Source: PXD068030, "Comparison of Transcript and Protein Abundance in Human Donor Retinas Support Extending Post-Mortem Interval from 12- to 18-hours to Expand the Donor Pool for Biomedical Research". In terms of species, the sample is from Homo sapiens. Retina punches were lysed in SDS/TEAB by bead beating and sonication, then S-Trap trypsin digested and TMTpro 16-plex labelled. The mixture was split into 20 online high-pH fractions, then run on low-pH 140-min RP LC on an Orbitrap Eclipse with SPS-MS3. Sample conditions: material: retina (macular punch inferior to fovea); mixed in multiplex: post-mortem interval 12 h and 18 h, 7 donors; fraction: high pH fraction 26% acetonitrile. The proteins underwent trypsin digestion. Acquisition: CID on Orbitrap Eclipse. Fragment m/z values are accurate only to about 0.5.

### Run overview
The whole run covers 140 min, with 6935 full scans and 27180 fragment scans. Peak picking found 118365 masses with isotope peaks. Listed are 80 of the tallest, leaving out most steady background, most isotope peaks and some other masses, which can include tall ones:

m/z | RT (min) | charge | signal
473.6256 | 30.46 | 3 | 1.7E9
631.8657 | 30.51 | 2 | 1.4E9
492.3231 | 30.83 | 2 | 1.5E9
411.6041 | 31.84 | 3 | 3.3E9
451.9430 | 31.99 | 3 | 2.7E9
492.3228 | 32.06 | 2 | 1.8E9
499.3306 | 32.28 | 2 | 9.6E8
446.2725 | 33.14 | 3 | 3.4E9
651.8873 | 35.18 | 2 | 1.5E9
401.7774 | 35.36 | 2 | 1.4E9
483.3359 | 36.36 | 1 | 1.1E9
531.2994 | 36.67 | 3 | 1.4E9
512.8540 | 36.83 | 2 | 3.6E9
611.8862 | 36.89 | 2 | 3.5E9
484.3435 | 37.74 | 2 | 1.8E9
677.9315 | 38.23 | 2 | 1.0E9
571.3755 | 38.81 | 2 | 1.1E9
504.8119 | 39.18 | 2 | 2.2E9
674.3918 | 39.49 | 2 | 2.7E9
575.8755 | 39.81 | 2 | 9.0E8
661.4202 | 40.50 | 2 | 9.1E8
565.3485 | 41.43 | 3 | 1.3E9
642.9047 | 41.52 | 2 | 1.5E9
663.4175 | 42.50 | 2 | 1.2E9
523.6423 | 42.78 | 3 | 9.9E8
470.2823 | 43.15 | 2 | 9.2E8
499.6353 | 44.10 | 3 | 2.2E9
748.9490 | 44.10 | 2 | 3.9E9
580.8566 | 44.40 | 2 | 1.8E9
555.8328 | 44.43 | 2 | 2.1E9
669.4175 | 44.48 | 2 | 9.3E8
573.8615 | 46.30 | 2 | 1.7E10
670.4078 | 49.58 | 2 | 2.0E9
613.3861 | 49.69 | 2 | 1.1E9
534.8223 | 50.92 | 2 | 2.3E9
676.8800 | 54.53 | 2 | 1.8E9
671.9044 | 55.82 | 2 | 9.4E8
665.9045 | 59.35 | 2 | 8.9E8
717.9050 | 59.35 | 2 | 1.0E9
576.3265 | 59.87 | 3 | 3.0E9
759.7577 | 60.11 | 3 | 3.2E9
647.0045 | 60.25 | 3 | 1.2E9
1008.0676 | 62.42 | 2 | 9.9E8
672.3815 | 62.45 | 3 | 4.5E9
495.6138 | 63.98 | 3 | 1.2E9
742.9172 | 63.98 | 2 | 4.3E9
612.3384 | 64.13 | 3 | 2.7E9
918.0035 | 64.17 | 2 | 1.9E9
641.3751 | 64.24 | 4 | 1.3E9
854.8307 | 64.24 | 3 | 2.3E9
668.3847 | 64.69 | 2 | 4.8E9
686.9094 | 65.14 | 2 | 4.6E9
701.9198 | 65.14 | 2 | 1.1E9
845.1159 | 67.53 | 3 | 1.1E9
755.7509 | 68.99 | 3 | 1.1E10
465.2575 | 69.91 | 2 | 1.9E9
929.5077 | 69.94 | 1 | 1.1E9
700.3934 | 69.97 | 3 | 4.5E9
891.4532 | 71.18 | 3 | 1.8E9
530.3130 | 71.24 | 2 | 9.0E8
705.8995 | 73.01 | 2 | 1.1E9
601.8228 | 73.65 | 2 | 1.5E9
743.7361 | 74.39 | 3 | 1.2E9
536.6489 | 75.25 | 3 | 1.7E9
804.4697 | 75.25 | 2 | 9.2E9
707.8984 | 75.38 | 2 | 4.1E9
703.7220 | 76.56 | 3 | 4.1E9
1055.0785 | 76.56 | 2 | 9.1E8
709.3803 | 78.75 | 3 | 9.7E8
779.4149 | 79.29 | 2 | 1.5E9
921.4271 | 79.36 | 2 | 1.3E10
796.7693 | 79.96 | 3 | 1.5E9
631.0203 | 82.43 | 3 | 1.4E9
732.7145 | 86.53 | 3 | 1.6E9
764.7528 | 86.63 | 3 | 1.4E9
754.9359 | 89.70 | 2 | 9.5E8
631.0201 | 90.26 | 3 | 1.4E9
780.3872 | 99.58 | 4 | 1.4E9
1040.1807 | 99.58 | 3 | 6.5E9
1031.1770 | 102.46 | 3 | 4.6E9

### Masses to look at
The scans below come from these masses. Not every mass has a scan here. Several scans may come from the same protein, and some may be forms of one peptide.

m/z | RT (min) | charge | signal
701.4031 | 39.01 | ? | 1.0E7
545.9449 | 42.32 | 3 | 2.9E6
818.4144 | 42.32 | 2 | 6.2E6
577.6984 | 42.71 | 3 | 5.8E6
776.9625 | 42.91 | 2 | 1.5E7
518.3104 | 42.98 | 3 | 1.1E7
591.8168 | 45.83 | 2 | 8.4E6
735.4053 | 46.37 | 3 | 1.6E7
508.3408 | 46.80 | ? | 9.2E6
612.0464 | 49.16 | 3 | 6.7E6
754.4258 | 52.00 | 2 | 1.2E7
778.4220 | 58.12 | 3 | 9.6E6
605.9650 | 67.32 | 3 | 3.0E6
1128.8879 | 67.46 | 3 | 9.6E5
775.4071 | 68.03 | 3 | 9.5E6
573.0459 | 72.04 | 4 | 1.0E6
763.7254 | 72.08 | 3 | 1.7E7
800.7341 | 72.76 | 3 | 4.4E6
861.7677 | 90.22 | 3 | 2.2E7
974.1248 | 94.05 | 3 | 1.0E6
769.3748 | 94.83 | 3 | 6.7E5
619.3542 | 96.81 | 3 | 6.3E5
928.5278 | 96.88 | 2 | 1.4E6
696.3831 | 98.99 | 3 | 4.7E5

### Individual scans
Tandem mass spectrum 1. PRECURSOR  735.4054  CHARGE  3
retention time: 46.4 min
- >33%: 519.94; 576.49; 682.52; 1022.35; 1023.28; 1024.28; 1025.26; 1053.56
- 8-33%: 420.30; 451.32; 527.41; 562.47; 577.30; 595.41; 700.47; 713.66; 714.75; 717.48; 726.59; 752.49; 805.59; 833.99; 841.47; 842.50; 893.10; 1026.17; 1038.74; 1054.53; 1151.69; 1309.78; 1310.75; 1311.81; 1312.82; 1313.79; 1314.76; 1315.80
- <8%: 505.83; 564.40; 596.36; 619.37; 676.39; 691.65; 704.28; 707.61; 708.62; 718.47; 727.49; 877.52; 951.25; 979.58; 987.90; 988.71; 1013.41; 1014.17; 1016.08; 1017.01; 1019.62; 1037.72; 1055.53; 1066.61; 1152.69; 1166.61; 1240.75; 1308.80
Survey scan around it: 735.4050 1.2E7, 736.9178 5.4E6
Likeliest peptide: (tmtpro)-DK(tmtpro)GEIPDDMGSK(tmtpro), probability 99%
Interpreted peaks: [(420.30, "b1"), (451.32, "y1"), (519.94, "b4++"), (527.41, "y7++"), (576.49, "b5++"), (595.41, "y3"), (596.36, "y3 iso1"), (682.52, "b7++"), (726.59, "y4"), (727.49, "y4 iso1"), (805.59, "b9++"), (833.99, "b10++"), (841.47, "y5"), (842.50, "y5 iso1"), (877.52, "b11++"), (893.10, "y11++"), (1038.74, "b4"), (1053.56, "y7"), (1054.53, "y7 iso1"), (1151.69, "b5"), (1152.69, "b5 iso1"), (1166.61, "y8")]

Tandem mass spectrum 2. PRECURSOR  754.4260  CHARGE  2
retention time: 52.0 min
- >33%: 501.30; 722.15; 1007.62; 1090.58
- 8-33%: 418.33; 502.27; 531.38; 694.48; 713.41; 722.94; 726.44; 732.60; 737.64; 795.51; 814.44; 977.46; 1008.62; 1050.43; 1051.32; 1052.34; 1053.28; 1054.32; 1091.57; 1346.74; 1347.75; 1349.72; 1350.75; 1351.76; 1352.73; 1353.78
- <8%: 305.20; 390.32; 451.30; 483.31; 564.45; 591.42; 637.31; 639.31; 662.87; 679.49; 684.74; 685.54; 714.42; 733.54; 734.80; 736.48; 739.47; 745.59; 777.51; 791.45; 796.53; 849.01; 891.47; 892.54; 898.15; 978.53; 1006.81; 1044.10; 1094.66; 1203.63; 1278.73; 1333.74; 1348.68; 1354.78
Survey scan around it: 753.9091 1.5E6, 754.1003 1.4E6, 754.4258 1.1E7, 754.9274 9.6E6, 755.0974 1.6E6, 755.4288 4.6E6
Likeliest peptide: (tmtpro)-ILYTPDSPAAR, probability 99%
Interpreted peaks: [(390.32, "a1"), (418.33, "b1"), (483.31, "y5-H2O"), (501.30, "y5"), (502.27, "y5 iso1"), (531.38, "b2"), (694.48, "b3"), (713.41, "y7"), (714.42, "y7 iso1"), (745.59, "precursor-H2O++"), (777.51, "b4-H2O"), (795.51, "b4"), (814.44, "y8"), (892.54, "b5"), (977.46, "y9"), (978.53, "y9 iso1"), (1007.62, "b6"), (1008.62, "b6 iso1"), (1090.58, "y10"), (1091.57, "y10 iso1"), (1094.66, "b7"), (1333.74, "b10")]

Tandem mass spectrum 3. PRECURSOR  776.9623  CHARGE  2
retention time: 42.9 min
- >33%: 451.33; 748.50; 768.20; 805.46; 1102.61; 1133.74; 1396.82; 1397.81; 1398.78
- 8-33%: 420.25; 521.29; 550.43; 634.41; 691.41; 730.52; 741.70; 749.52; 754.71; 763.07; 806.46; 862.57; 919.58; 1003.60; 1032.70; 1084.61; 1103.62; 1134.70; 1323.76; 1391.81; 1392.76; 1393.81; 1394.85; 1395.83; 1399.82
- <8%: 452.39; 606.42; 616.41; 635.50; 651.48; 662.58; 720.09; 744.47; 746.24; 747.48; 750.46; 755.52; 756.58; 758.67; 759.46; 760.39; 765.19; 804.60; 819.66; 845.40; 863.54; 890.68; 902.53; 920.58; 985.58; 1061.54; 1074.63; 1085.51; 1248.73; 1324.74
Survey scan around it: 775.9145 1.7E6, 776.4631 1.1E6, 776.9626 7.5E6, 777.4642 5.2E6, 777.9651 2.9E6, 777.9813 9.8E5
Likeliest peptide: (tmtpro)-DTLGNPTVK(tmtpro), probability 99%
Interpreted peaks: [(420.25, "b1"), (451.33, "y1"), (452.39, "y1 iso1"), (521.29, "b2"), (550.43, "y2"), (606.42, "a3"), (616.41, "b3-H2O"), (634.41, "b3"), (635.50, "b3 iso1"), (651.48, "y3"), (691.41, "b4"), (730.52, "y4-H2O"), (748.50, "y4"), (749.52, "y4 iso1"), (768.20, "precursor-H2O++"), (805.46, "b5"), (806.46, "b5 iso1"), (862.57, "y5"), (863.54, "y5 iso1"), (919.58, "y6"), (920.58, "y6 iso1"), (985.58, "b7-H2O"), (1003.60, "b7"), (1032.70, "y7"), (1074.63, "a8"), (1084.61, "b8-H2O"), (1102.61, "b8"), (1103.62, "b8 iso1"), (1133.74, "y8"), (1134.70, "y8 iso1")]

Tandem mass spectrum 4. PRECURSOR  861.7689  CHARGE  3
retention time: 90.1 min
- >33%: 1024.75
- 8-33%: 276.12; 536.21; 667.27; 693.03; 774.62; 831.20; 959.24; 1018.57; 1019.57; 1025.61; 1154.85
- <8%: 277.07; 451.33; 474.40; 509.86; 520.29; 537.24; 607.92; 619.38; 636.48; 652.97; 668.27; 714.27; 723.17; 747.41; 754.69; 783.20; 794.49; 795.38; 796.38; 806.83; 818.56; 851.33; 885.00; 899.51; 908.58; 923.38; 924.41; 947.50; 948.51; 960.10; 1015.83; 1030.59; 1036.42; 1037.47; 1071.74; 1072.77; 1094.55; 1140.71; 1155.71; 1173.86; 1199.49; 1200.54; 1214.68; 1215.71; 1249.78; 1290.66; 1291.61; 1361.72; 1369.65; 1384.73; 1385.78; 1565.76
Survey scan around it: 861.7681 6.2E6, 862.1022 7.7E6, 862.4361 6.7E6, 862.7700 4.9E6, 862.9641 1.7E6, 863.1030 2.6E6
Likeliest peptide: (tmtpro)-SQVQAEAPVGIYLQQMPYPC(cam), probability 99%
Interpreted peaks: [(276.12, "y2"), (520.29, "b2"), (536.21, "y4"), (537.24, "y4 iso1"), (619.38, "b3"), (636.48, "b10++"), (667.27, "y5"), (668.27, "y5 iso1"), (693.03, "b11++"), (747.41, "b4"), (774.62, "b12++"), (795.38, "y6"), (796.38, "y6 iso1"), (818.56, "b5"), (831.20, "b13++"), (923.38, "y7"), (947.50, "b6"), (948.51, "b6 iso1"), (959.24, "b15++"), (1018.57, "b7"), (1019.57, "b7 iso1"), (1024.75, "b16++"), (1036.42, "y8"), (1037.47, "y8 iso1"), (1154.85, "b18++"), (1199.49, "y9"), (1200.54, "y9 iso1"), (1214.68, "b9"), (1215.71, "b9 iso1"), (1369.65, "y11"), (1384.73, "b11"), (1385.78, "b11 iso1"), (1565.76, "y13")]

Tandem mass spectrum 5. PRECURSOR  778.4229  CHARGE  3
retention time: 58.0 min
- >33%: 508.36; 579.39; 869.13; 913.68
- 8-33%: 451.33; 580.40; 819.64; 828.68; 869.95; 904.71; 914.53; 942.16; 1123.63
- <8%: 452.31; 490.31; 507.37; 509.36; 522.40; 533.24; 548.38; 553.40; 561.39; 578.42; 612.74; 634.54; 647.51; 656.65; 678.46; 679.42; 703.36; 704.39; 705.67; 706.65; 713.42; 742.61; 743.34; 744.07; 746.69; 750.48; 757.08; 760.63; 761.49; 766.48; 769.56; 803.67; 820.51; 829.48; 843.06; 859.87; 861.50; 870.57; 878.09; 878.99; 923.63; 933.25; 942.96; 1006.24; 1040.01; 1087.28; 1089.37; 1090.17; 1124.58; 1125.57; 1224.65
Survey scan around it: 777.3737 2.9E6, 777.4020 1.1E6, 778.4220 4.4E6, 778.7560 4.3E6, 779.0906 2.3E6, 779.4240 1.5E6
Likeliest peptide: (tmtpro)-MLTGDTTVTSGDATVAGK(tmtpro), probability 90%
Interpreted peaks: [(451.33, "y1"), (452.31, "y1 iso1"), (508.36, "y2"), (509.36, "y2 iso1"), (579.39, "y3"), (580.40, "y3 iso1"), (678.46, "y4"), (742.61, "b12++"), (819.64, "b14-H2O++"), (828.68, "b14++"), (869.13, "b15-H2O++"), (878.09, "b15++"), (904.71, "b16-H2O++"), (913.68, "b16++"), (942.16, "b17++"), (1123.63, "b8"), (1124.58, "b8 iso1"), (1224.65, "b9")]

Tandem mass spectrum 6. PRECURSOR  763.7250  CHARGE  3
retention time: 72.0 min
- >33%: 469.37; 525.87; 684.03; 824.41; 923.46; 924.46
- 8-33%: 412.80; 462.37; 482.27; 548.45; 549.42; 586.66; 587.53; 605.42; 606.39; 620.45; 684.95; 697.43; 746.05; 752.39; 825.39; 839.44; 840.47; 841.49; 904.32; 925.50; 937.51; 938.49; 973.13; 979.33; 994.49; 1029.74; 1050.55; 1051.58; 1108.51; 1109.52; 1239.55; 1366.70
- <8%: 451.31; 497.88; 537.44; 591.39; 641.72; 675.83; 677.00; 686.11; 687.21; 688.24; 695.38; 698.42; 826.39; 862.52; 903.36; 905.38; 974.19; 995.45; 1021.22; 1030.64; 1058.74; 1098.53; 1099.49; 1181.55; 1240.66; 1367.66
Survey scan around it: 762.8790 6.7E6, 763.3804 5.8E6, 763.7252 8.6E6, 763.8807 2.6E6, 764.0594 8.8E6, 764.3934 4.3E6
Likeliest peptide: (tmtpro)-DFQELLMNAPESQHLGR, probability 99%
Interpreted peaks: [(412.80, "b4++"), (462.37, "y8++"), (469.37, "b5++"), (482.27, "y4"), (497.88, "y9++"), (525.87, "b6++"), (620.45, "y11++"), (677.00, "y12++"), (684.03, "b9++"), (695.38, "b3"), (697.43, "y6"), (698.42, "y6 iso1"), (824.41, "b4"), (825.39, "b4 iso1"), (840.47, "b12++"), (904.32, "b13++"), (923.46, "y8"), (924.46, "y8 iso1"), (937.51, "b5"), (938.49, "b5 iso1"), (973.13, "b14++"), (994.49, "y9"), (995.45, "y9 iso1"), (1029.74, "b15++"), (1050.55, "b6"), (1051.58, "b6 iso1"), (1108.51, "y10"), (1109.52, "y10 iso1"), (1181.55, "b7"), (1239.55, "y11"), (1240.66, "y11 iso1"), (1366.70, "b9"), (1367.66, "b9 iso1")]

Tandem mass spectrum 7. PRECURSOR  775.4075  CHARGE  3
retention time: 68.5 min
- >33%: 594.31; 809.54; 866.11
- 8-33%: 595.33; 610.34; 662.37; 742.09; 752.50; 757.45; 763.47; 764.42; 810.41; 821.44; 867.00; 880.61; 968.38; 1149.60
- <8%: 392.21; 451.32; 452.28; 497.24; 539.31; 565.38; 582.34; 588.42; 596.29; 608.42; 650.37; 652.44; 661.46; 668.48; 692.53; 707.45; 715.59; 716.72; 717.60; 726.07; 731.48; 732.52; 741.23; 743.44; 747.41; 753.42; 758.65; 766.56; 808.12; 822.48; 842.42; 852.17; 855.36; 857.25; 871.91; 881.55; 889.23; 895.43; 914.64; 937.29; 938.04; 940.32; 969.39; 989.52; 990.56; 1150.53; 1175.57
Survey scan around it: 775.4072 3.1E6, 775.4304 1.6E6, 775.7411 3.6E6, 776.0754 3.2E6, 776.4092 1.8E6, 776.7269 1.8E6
Likeliest peptide: (tmtpro)-LTMLPEC(cam)PEGAGGLPPPQR, probability 99%
Interpreted peaks: [(497.24, "y4"), (588.42, "y12++"), (594.31, "y5"), (595.33, "y5 iso1"), (650.37, "b3"), (668.48, "y13++"), (707.45, "y6"), (747.41, "y7-NH3"), (752.50, "b11++"), (763.47, "b4"), (764.42, "y7"), (809.54, "b13++"), (821.44, "y8"), (822.48, "y8 iso1"), (866.11, "b14++"), (989.52, "b6"), (990.56, "b6 iso1"), (1149.60, "b7"), (1150.53, "b7 iso1"), (1175.57, "y12")]

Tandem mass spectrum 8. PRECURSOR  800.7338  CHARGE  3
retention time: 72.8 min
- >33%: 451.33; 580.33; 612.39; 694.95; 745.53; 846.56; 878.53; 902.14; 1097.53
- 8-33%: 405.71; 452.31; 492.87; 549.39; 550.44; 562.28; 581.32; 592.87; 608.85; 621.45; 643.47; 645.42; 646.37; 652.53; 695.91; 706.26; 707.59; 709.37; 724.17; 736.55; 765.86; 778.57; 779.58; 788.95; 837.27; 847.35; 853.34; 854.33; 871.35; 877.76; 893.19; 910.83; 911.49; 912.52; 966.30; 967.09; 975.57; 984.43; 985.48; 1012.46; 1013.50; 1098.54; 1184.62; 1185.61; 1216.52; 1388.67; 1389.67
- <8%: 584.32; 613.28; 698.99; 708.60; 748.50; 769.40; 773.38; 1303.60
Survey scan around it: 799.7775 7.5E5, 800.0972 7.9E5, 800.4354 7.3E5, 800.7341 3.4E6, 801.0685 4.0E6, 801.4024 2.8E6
Likeliest peptide: (tmtpro)-DC(cam)YQIISGFTDSEEK(tmtpro), probability 99%
Interpreted peaks: [(451.33, "y1"), (452.31, "y1 iso1"), (562.28, "y2-H2O or b2-H2O"), (592.87, "b7++"), (608.85, "y8++"), (612.39, "b8-H2O++"), (621.45, "b8++"), (643.47, "y9-H2O++"), (652.53, "y9++"), (694.95, "b9++"), (709.37, "y3"), (736.55, "b10-H2O++"), (745.53, "b10++"), (765.86, "y11++"), (846.56, "b12++"), (853.34, "b4-H2O"), (871.35, "b4"), (902.14, "b13-H2O++ or y13-H2O++"), (910.83, "b13++ or y13++"), (911.49, "y5"), (912.52, "y5 iso1"), (975.57, "b14++"), (984.43, "b5"), (985.48, "b5 iso1"), (1012.46, "y6"), (1013.50, "y6 iso1"), (1097.53, "b6"), (1098.54, "b6 iso1"), (1184.62, "b7"), (1185.61, "b7 iso1"), (1216.52, "y8"), (1303.60, "y9"), (1388.67, "b9"), (1389.67, "b9 iso1")]

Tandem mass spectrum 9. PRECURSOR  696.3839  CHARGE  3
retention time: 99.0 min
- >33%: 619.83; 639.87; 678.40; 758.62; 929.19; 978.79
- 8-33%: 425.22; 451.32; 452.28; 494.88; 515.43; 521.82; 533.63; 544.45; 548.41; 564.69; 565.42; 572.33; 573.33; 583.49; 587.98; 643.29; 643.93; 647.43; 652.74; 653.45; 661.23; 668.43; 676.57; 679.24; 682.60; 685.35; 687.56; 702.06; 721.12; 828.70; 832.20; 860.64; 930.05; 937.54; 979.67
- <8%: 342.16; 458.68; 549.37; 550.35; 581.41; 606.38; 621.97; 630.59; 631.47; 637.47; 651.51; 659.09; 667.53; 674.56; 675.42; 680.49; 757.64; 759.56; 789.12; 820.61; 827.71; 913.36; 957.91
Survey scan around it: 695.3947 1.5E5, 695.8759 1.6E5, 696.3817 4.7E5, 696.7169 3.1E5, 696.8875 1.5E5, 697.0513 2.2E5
Likeliest peptide: (tmtpro)-ATVAPEDVSEVIFGHVL, probability 99%
Interpreted peaks: [(425.22, "y4"), (544.45, "b8++"), (548.41, "a3"), (572.33, "y5"), (573.33, "y5 iso1"), (587.98, "b9++"), (647.43, "b4"), (652.74, "b10++"), (685.35, "y6"), (702.06, "b11++"), (721.12, "y13++"), (758.62, "b12++"), (832.20, "b13++"), (860.64, "b14++"), (929.19, "b15++"), (978.79, "b16++")]

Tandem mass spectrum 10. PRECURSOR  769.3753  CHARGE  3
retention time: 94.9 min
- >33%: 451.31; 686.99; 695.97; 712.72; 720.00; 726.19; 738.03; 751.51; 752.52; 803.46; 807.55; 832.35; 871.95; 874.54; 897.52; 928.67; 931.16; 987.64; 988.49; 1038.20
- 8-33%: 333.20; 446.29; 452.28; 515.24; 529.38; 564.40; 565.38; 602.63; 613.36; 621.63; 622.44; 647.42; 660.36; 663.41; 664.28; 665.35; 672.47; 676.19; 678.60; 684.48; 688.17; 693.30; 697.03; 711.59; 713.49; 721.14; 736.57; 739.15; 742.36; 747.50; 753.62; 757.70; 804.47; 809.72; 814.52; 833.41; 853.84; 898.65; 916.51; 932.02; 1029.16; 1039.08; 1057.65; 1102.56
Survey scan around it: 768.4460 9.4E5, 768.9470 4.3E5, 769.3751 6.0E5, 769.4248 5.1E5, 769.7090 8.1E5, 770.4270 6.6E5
Likeliest peptide: (tmtpro)-M(ox)GYC(cam)PQFDAIDELLTGR, probability 99%
Interpreted peaks: [(333.20, "y3"), (446.29, "y4"), (660.36, "b8++"), (672.47, "b3"), (686.99, "b9-H2O++"), (695.97, "b9++"), (738.03, "y13++"), (752.52, "b10++"), (803.46, "y7"), (804.47, "y7 iso1"), (832.35, "b4"), (833.41, "b4 iso1"), (874.54, "b12++"), (916.51, "y8"), (931.16, "b13++"), (987.64, "b14++ or y9"), (1029.16, "b15-H2O++"), (1038.20, "b15++"), (1057.65, "b16-H2O++ or b6"), (1102.56, "y10")]

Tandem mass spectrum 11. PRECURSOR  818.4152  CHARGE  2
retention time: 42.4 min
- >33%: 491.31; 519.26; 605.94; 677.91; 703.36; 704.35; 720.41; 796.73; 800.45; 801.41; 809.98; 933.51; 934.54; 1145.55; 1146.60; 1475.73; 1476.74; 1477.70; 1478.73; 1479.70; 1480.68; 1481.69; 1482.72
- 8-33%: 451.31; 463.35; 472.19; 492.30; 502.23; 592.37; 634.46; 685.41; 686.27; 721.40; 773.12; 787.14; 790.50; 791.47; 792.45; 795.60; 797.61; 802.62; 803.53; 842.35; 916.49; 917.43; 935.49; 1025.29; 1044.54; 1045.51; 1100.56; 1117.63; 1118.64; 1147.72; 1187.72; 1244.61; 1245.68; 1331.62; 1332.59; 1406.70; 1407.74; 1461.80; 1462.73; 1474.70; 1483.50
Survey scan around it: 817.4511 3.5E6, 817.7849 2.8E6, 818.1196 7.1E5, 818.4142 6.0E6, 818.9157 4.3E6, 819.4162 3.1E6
Likeliest peptide: (tmtpro)-WTQVNPSPSC(cam)R, probability 99%
Interpreted peaks: [(463.35, "a1"), (491.31, "b1"), (492.30, "b1 iso1"), (502.23, "y4-NH3"), (519.26, "y4"), (592.37, "b2"), (686.27, "y6-NH3"), (703.36, "y6"), (704.35, "y6 iso1"), (720.41, "b3"), (721.40, "b3 iso1"), (791.47, "a4"), (916.49, "y8"), (917.43, "y8 iso1"), (933.51, "b5"), (934.54, "b5 iso1"), (1044.54, "y9"), (1045.51, "y9 iso1"), (1100.56, "b7-NH3"), (1117.63, "b7"), (1145.55, "y10"), (1461.80, "b10"), (1462.73, "b10 iso1")]

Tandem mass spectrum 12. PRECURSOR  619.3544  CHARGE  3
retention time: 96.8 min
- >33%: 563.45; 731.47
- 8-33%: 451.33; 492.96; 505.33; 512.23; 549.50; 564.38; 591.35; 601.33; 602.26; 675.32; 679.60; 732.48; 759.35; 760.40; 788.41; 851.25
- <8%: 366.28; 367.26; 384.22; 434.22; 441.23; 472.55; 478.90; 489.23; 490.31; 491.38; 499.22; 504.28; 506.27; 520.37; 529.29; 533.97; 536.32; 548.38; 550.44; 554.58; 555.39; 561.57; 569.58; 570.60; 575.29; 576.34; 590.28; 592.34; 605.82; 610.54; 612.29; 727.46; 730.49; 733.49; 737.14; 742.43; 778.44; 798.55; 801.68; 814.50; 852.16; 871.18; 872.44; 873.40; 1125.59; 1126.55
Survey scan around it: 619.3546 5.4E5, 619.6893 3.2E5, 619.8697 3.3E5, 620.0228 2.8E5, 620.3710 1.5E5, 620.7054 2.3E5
Likeliest peptide: (tmtpro)-AEIIPGVLFIDEVH, probability 99%
Interpreted peaks: [(384.22, "y3"), (492.96, "b7++"), (499.22, "y4"), (505.33, "b2"), (506.27, "b2 iso1"), (549.50, "b8++"), (563.45, "y10++"), (601.33, "b3-NH3"), (612.29, "y5"), (679.60, "b10++"), (731.47, "b4"), (732.48, "b4 iso1"), (759.35, "y6"), (760.40, "y6 iso1"), (851.25, "b13++"), (872.44, "y7"), (873.40, "y7 iso1"), (1125.59, "y10"), (1126.55, "y10 iso1")]

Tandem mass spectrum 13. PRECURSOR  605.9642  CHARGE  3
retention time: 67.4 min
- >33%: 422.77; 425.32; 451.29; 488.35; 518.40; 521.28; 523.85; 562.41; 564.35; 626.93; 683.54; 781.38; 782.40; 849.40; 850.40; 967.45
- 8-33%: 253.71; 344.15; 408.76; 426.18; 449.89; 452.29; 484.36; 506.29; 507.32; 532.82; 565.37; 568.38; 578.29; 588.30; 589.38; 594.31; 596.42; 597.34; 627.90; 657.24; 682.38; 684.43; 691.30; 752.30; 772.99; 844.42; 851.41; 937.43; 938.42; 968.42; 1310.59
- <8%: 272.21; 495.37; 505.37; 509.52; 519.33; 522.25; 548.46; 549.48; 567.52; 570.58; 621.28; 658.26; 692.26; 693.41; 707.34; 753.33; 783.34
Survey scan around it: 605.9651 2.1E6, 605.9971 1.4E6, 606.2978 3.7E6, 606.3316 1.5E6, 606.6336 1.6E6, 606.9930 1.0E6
Likeliest peptide: (tmtpro)-FDDVWPMDPHPR, probability 99%
Interpreted peaks: [(253.71, "y4++"), (272.21, "y2"), (425.32, "y7++"), (484.36, "b5++"), (488.35, "y4-H2O"), (506.29, "y4"), (507.32, "y4 iso1"), (518.40, "y8++"), (523.85, "b6-H2O++"), (532.82, "b6++"), (621.28, "y5"), (682.38, "b3"), (752.30, "y6"), (753.33, "y6 iso1"), (772.99, "b10++"), (781.38, "b4"), (782.40, "b4 iso1"), (849.40, "y7"), (850.40, "y7 iso1"), (967.45, "b5"), (968.42, "b5 iso1"), (1310.59, "b8")]

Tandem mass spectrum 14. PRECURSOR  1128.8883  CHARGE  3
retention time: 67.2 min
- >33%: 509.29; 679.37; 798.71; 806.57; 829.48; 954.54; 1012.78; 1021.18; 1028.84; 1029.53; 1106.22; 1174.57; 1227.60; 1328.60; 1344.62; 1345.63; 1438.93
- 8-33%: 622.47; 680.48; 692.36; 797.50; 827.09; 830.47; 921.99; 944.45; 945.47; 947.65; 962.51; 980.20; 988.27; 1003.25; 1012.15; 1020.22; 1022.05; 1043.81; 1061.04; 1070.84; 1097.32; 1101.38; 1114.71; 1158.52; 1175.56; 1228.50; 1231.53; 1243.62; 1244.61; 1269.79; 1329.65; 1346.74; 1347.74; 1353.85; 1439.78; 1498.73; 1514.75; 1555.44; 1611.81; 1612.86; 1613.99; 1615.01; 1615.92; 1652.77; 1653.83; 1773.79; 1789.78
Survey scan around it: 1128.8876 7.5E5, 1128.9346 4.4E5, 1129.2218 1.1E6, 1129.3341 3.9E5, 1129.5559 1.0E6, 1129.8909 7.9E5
Likeliest peptide: (tmtpro)-GFP(ox)GP(ox)PGP(ox)DGLPGSM(ox)GPP(ox)GTPSVDHGFLVTR, probability 55% or (tmtpro)-GFP(ox)GP(ox)P(ox)GPDGLPGSM(ox)GPPGTP(ox)SVDHGFLVTR, probability 10%
The fragments leave the site open.
Interpreted peaks (top candidate): [(509.29, "b2"), (622.47, "b3"), (679.37, "b4"), (680.48, "b4 iso1"), (692.36, "y6"), (798.71, "y15++"), (827.09, "y16++"), (829.48, "y7"), (830.47, "y7 iso1"), (921.99, "y28+++"), (944.45, "y8"), (945.47, "y8 iso1"), (1012.15, "y20-H2O++"), (1021.18, "y20++"), (1028.84, "b19++"), (1106.22, "y22++"), (1174.57, "b9"), (1175.56, "b9 iso1"), (1227.60, "y11"), (1228.50, "y11 iso1"), (1231.53, "b10"), (1269.79, "b24-H2O++"), (1328.60, "y12"), (1329.65, "y12 iso1"), (1344.62, "b11"), (1345.63, "b11 iso1"), (1353.85, "y27++"), (1438.93, "y29++"), (1498.73, "y14 or b13"), (1555.44, "b29++"), (1652.77, "y16"), (1653.83, "y16 iso1"), (1789.78, "b16")]

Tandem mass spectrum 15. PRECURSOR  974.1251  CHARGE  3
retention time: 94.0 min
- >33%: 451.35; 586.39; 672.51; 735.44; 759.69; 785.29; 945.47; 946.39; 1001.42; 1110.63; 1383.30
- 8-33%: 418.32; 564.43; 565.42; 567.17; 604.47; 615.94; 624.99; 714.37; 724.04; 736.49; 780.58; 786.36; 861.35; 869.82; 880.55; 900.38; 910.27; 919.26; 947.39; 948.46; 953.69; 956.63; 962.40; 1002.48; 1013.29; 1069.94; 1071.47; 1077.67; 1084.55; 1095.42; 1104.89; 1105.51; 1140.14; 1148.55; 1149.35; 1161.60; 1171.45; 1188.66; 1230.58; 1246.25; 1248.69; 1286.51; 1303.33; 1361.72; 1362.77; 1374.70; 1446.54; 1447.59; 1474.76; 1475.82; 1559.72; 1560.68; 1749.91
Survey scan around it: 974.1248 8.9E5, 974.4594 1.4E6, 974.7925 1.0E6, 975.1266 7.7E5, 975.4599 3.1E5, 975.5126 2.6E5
Likeliest peptide: (tmtpro)-IGEMPLTDSILC(cam)DGLTDAFHNC(cam)H, probability 99%
Interpreted peaks: [(418.32, "b1"), (567.17, "y4"), (586.39, "b3-H2O or y10++"), (604.47, "b3"), (714.37, "y5"), (724.04, "y12++"), (735.44, "b4"), (736.49, "b4 iso1"), (780.58, "y13++"), (785.29, "y6"), (786.36, "y6 iso1"), (880.55, "y15++"), (900.38, "y7"), (945.47, "b6"), (946.39, "b6 iso1"), (1001.42, "y8"), (1002.48, "y8 iso1"), (1084.55, "y19-H2O++"), (1161.60, "b8"), (1171.45, "y10"), (1230.58, "b9-H2O"), (1246.25, "b20++"), (1248.69, "b9"), (1286.51, "y11"), (1303.33, "b21++"), (1361.72, "b10"), (1362.77, "b10 iso1"), (1383.30, "b22++"), (1446.54, "y12"), (1447.59, "y12 iso1"), (1474.76, "b11"), (1475.82, "b11 iso1"), (1559.72, "y13"), (1560.68, "y13 iso1"), (1749.91, "b13")]

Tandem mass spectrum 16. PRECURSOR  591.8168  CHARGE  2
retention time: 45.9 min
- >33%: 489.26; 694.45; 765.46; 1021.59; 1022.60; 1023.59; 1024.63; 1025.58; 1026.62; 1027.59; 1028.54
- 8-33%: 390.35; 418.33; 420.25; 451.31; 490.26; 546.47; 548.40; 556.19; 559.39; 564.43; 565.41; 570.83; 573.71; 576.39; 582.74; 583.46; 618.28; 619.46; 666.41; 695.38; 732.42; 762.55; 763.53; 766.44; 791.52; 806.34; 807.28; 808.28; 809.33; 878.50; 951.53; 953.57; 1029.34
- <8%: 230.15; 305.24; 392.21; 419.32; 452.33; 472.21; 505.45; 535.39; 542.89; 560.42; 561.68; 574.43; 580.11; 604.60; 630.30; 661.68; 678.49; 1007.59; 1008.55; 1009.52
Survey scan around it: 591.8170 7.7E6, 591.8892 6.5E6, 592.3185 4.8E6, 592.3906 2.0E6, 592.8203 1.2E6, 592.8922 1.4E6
Likeliest peptide: (tmtpro)-IFEPC(cam)GR, probability 99%
Interpreted peaks: [(390.35, "a1"), (392.21, "y3"), (418.33, "b1"), (419.32, "b1 iso1"), (472.21, "y4-NH3"), (489.26, "y4"), (490.26, "y4 iso1"), (565.41, "b2"), (582.74, "precursor-H2O++"), (618.28, "y5"), (666.41, "a3"), (694.45, "b3"), (695.38, "b3 iso1"), (765.46, "y6"), (766.44, "y6 iso1"), (791.52, "b4"), (951.53, "b5"), (1008.55, "b6")]

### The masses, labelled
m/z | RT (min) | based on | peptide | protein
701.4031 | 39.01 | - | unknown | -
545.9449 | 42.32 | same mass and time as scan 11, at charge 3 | (tmtpro)-WTQVNPSPSC(cam)R | ABCA4
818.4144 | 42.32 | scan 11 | (tmtpro)-WTQVNPSPSC(cam)R | ABCA4
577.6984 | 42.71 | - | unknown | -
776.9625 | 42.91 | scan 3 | (tmtpro)-DTLGNPTVK(tmtpro) | ABCA4
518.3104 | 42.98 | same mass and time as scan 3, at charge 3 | (tmtpro)-DTLGNPTVK(tmtpro) | ABCA4
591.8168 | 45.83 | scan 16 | (tmtpro)-IFEPC(cam)GR | ABCA4
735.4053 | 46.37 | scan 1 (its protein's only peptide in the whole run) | (tmtpro)-DK(tmtpro)GEIPDDMGSK(tmtpro) | DLG1 (rests on one peptide)
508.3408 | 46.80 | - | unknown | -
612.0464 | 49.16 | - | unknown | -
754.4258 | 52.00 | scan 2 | (tmtpro)-ILYTPDSPAAR | ABCA4
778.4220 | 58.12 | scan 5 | (tmtpro)-MLTGDTTVTSGDATVAGK(tmtpro) | ABCA4
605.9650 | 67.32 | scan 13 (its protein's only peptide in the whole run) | (tmtpro)-FDDVWPMDPHPR | HAX1 (rests on one peptide)
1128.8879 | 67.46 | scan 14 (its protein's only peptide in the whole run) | (tmtpro)-GFP(ox)GP(ox)PGP(ox)DGLPGSM(ox)GPP(ox)GTPSVDHGFLVTR (uncertain) | COL4A1, if the peptide is right (rests on one peptide)
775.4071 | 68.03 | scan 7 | (tmtpro)-LTMLPEC(cam)PEGAGGLPPPQR | ABCA4
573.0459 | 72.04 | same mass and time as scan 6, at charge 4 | (tmtpro)-DFQELLMNAPESQHLGR | ABCA4
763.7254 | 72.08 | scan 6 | (tmtpro)-DFQELLMNAPESQHLGR | ABCA4
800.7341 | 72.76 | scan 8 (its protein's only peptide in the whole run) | (tmtpro)-DC(cam)YQIISGFTDSEEK(tmtpro) | FGD4 (rests on one peptide)
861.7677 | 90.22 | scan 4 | (tmtpro)-SQVQAEAPVGIYLQQMPYPC(cam) | ABCA4
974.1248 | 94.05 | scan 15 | (tmtpro)-IGEMPLTDSILC(cam)DGLTDAFHNC(cam)H | ACAT2
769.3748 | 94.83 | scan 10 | (tmtpro)-M(ox)GYC(cam)PQFDAIDELLTGR | ABCA4
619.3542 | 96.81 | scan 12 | (tmtpro)-AEIIPGVLFIDEVH | RUVBL2
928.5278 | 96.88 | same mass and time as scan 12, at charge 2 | (tmtpro)-AEIIPGVLFIDEVH | RUVBL2
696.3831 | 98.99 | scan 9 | (tmtpro)-ATVAPEDVSEVIFGHVL | ACAT2

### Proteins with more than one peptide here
- Scans 2, 3, 4, 5, 6, 7, 10, 11 and 16: 9 peptides of Retinal-specific phospholipid-transporting ATPase ABCA4 (ABCA4, P78363). These scans cover residues 108-124, 398-408, 453-461, 622-641, 937-943, 1479-1489, 1496-1514, 1984-2001 and 2014-2030 of its 2273 residues.
- Scans 9 and 15: 2 peptides of Acetyl-CoA acetyltransferase, cytosolic (ACAT2, Q9BWD1). These scans cover residues 45-61 and 137-159 of its 397 residues.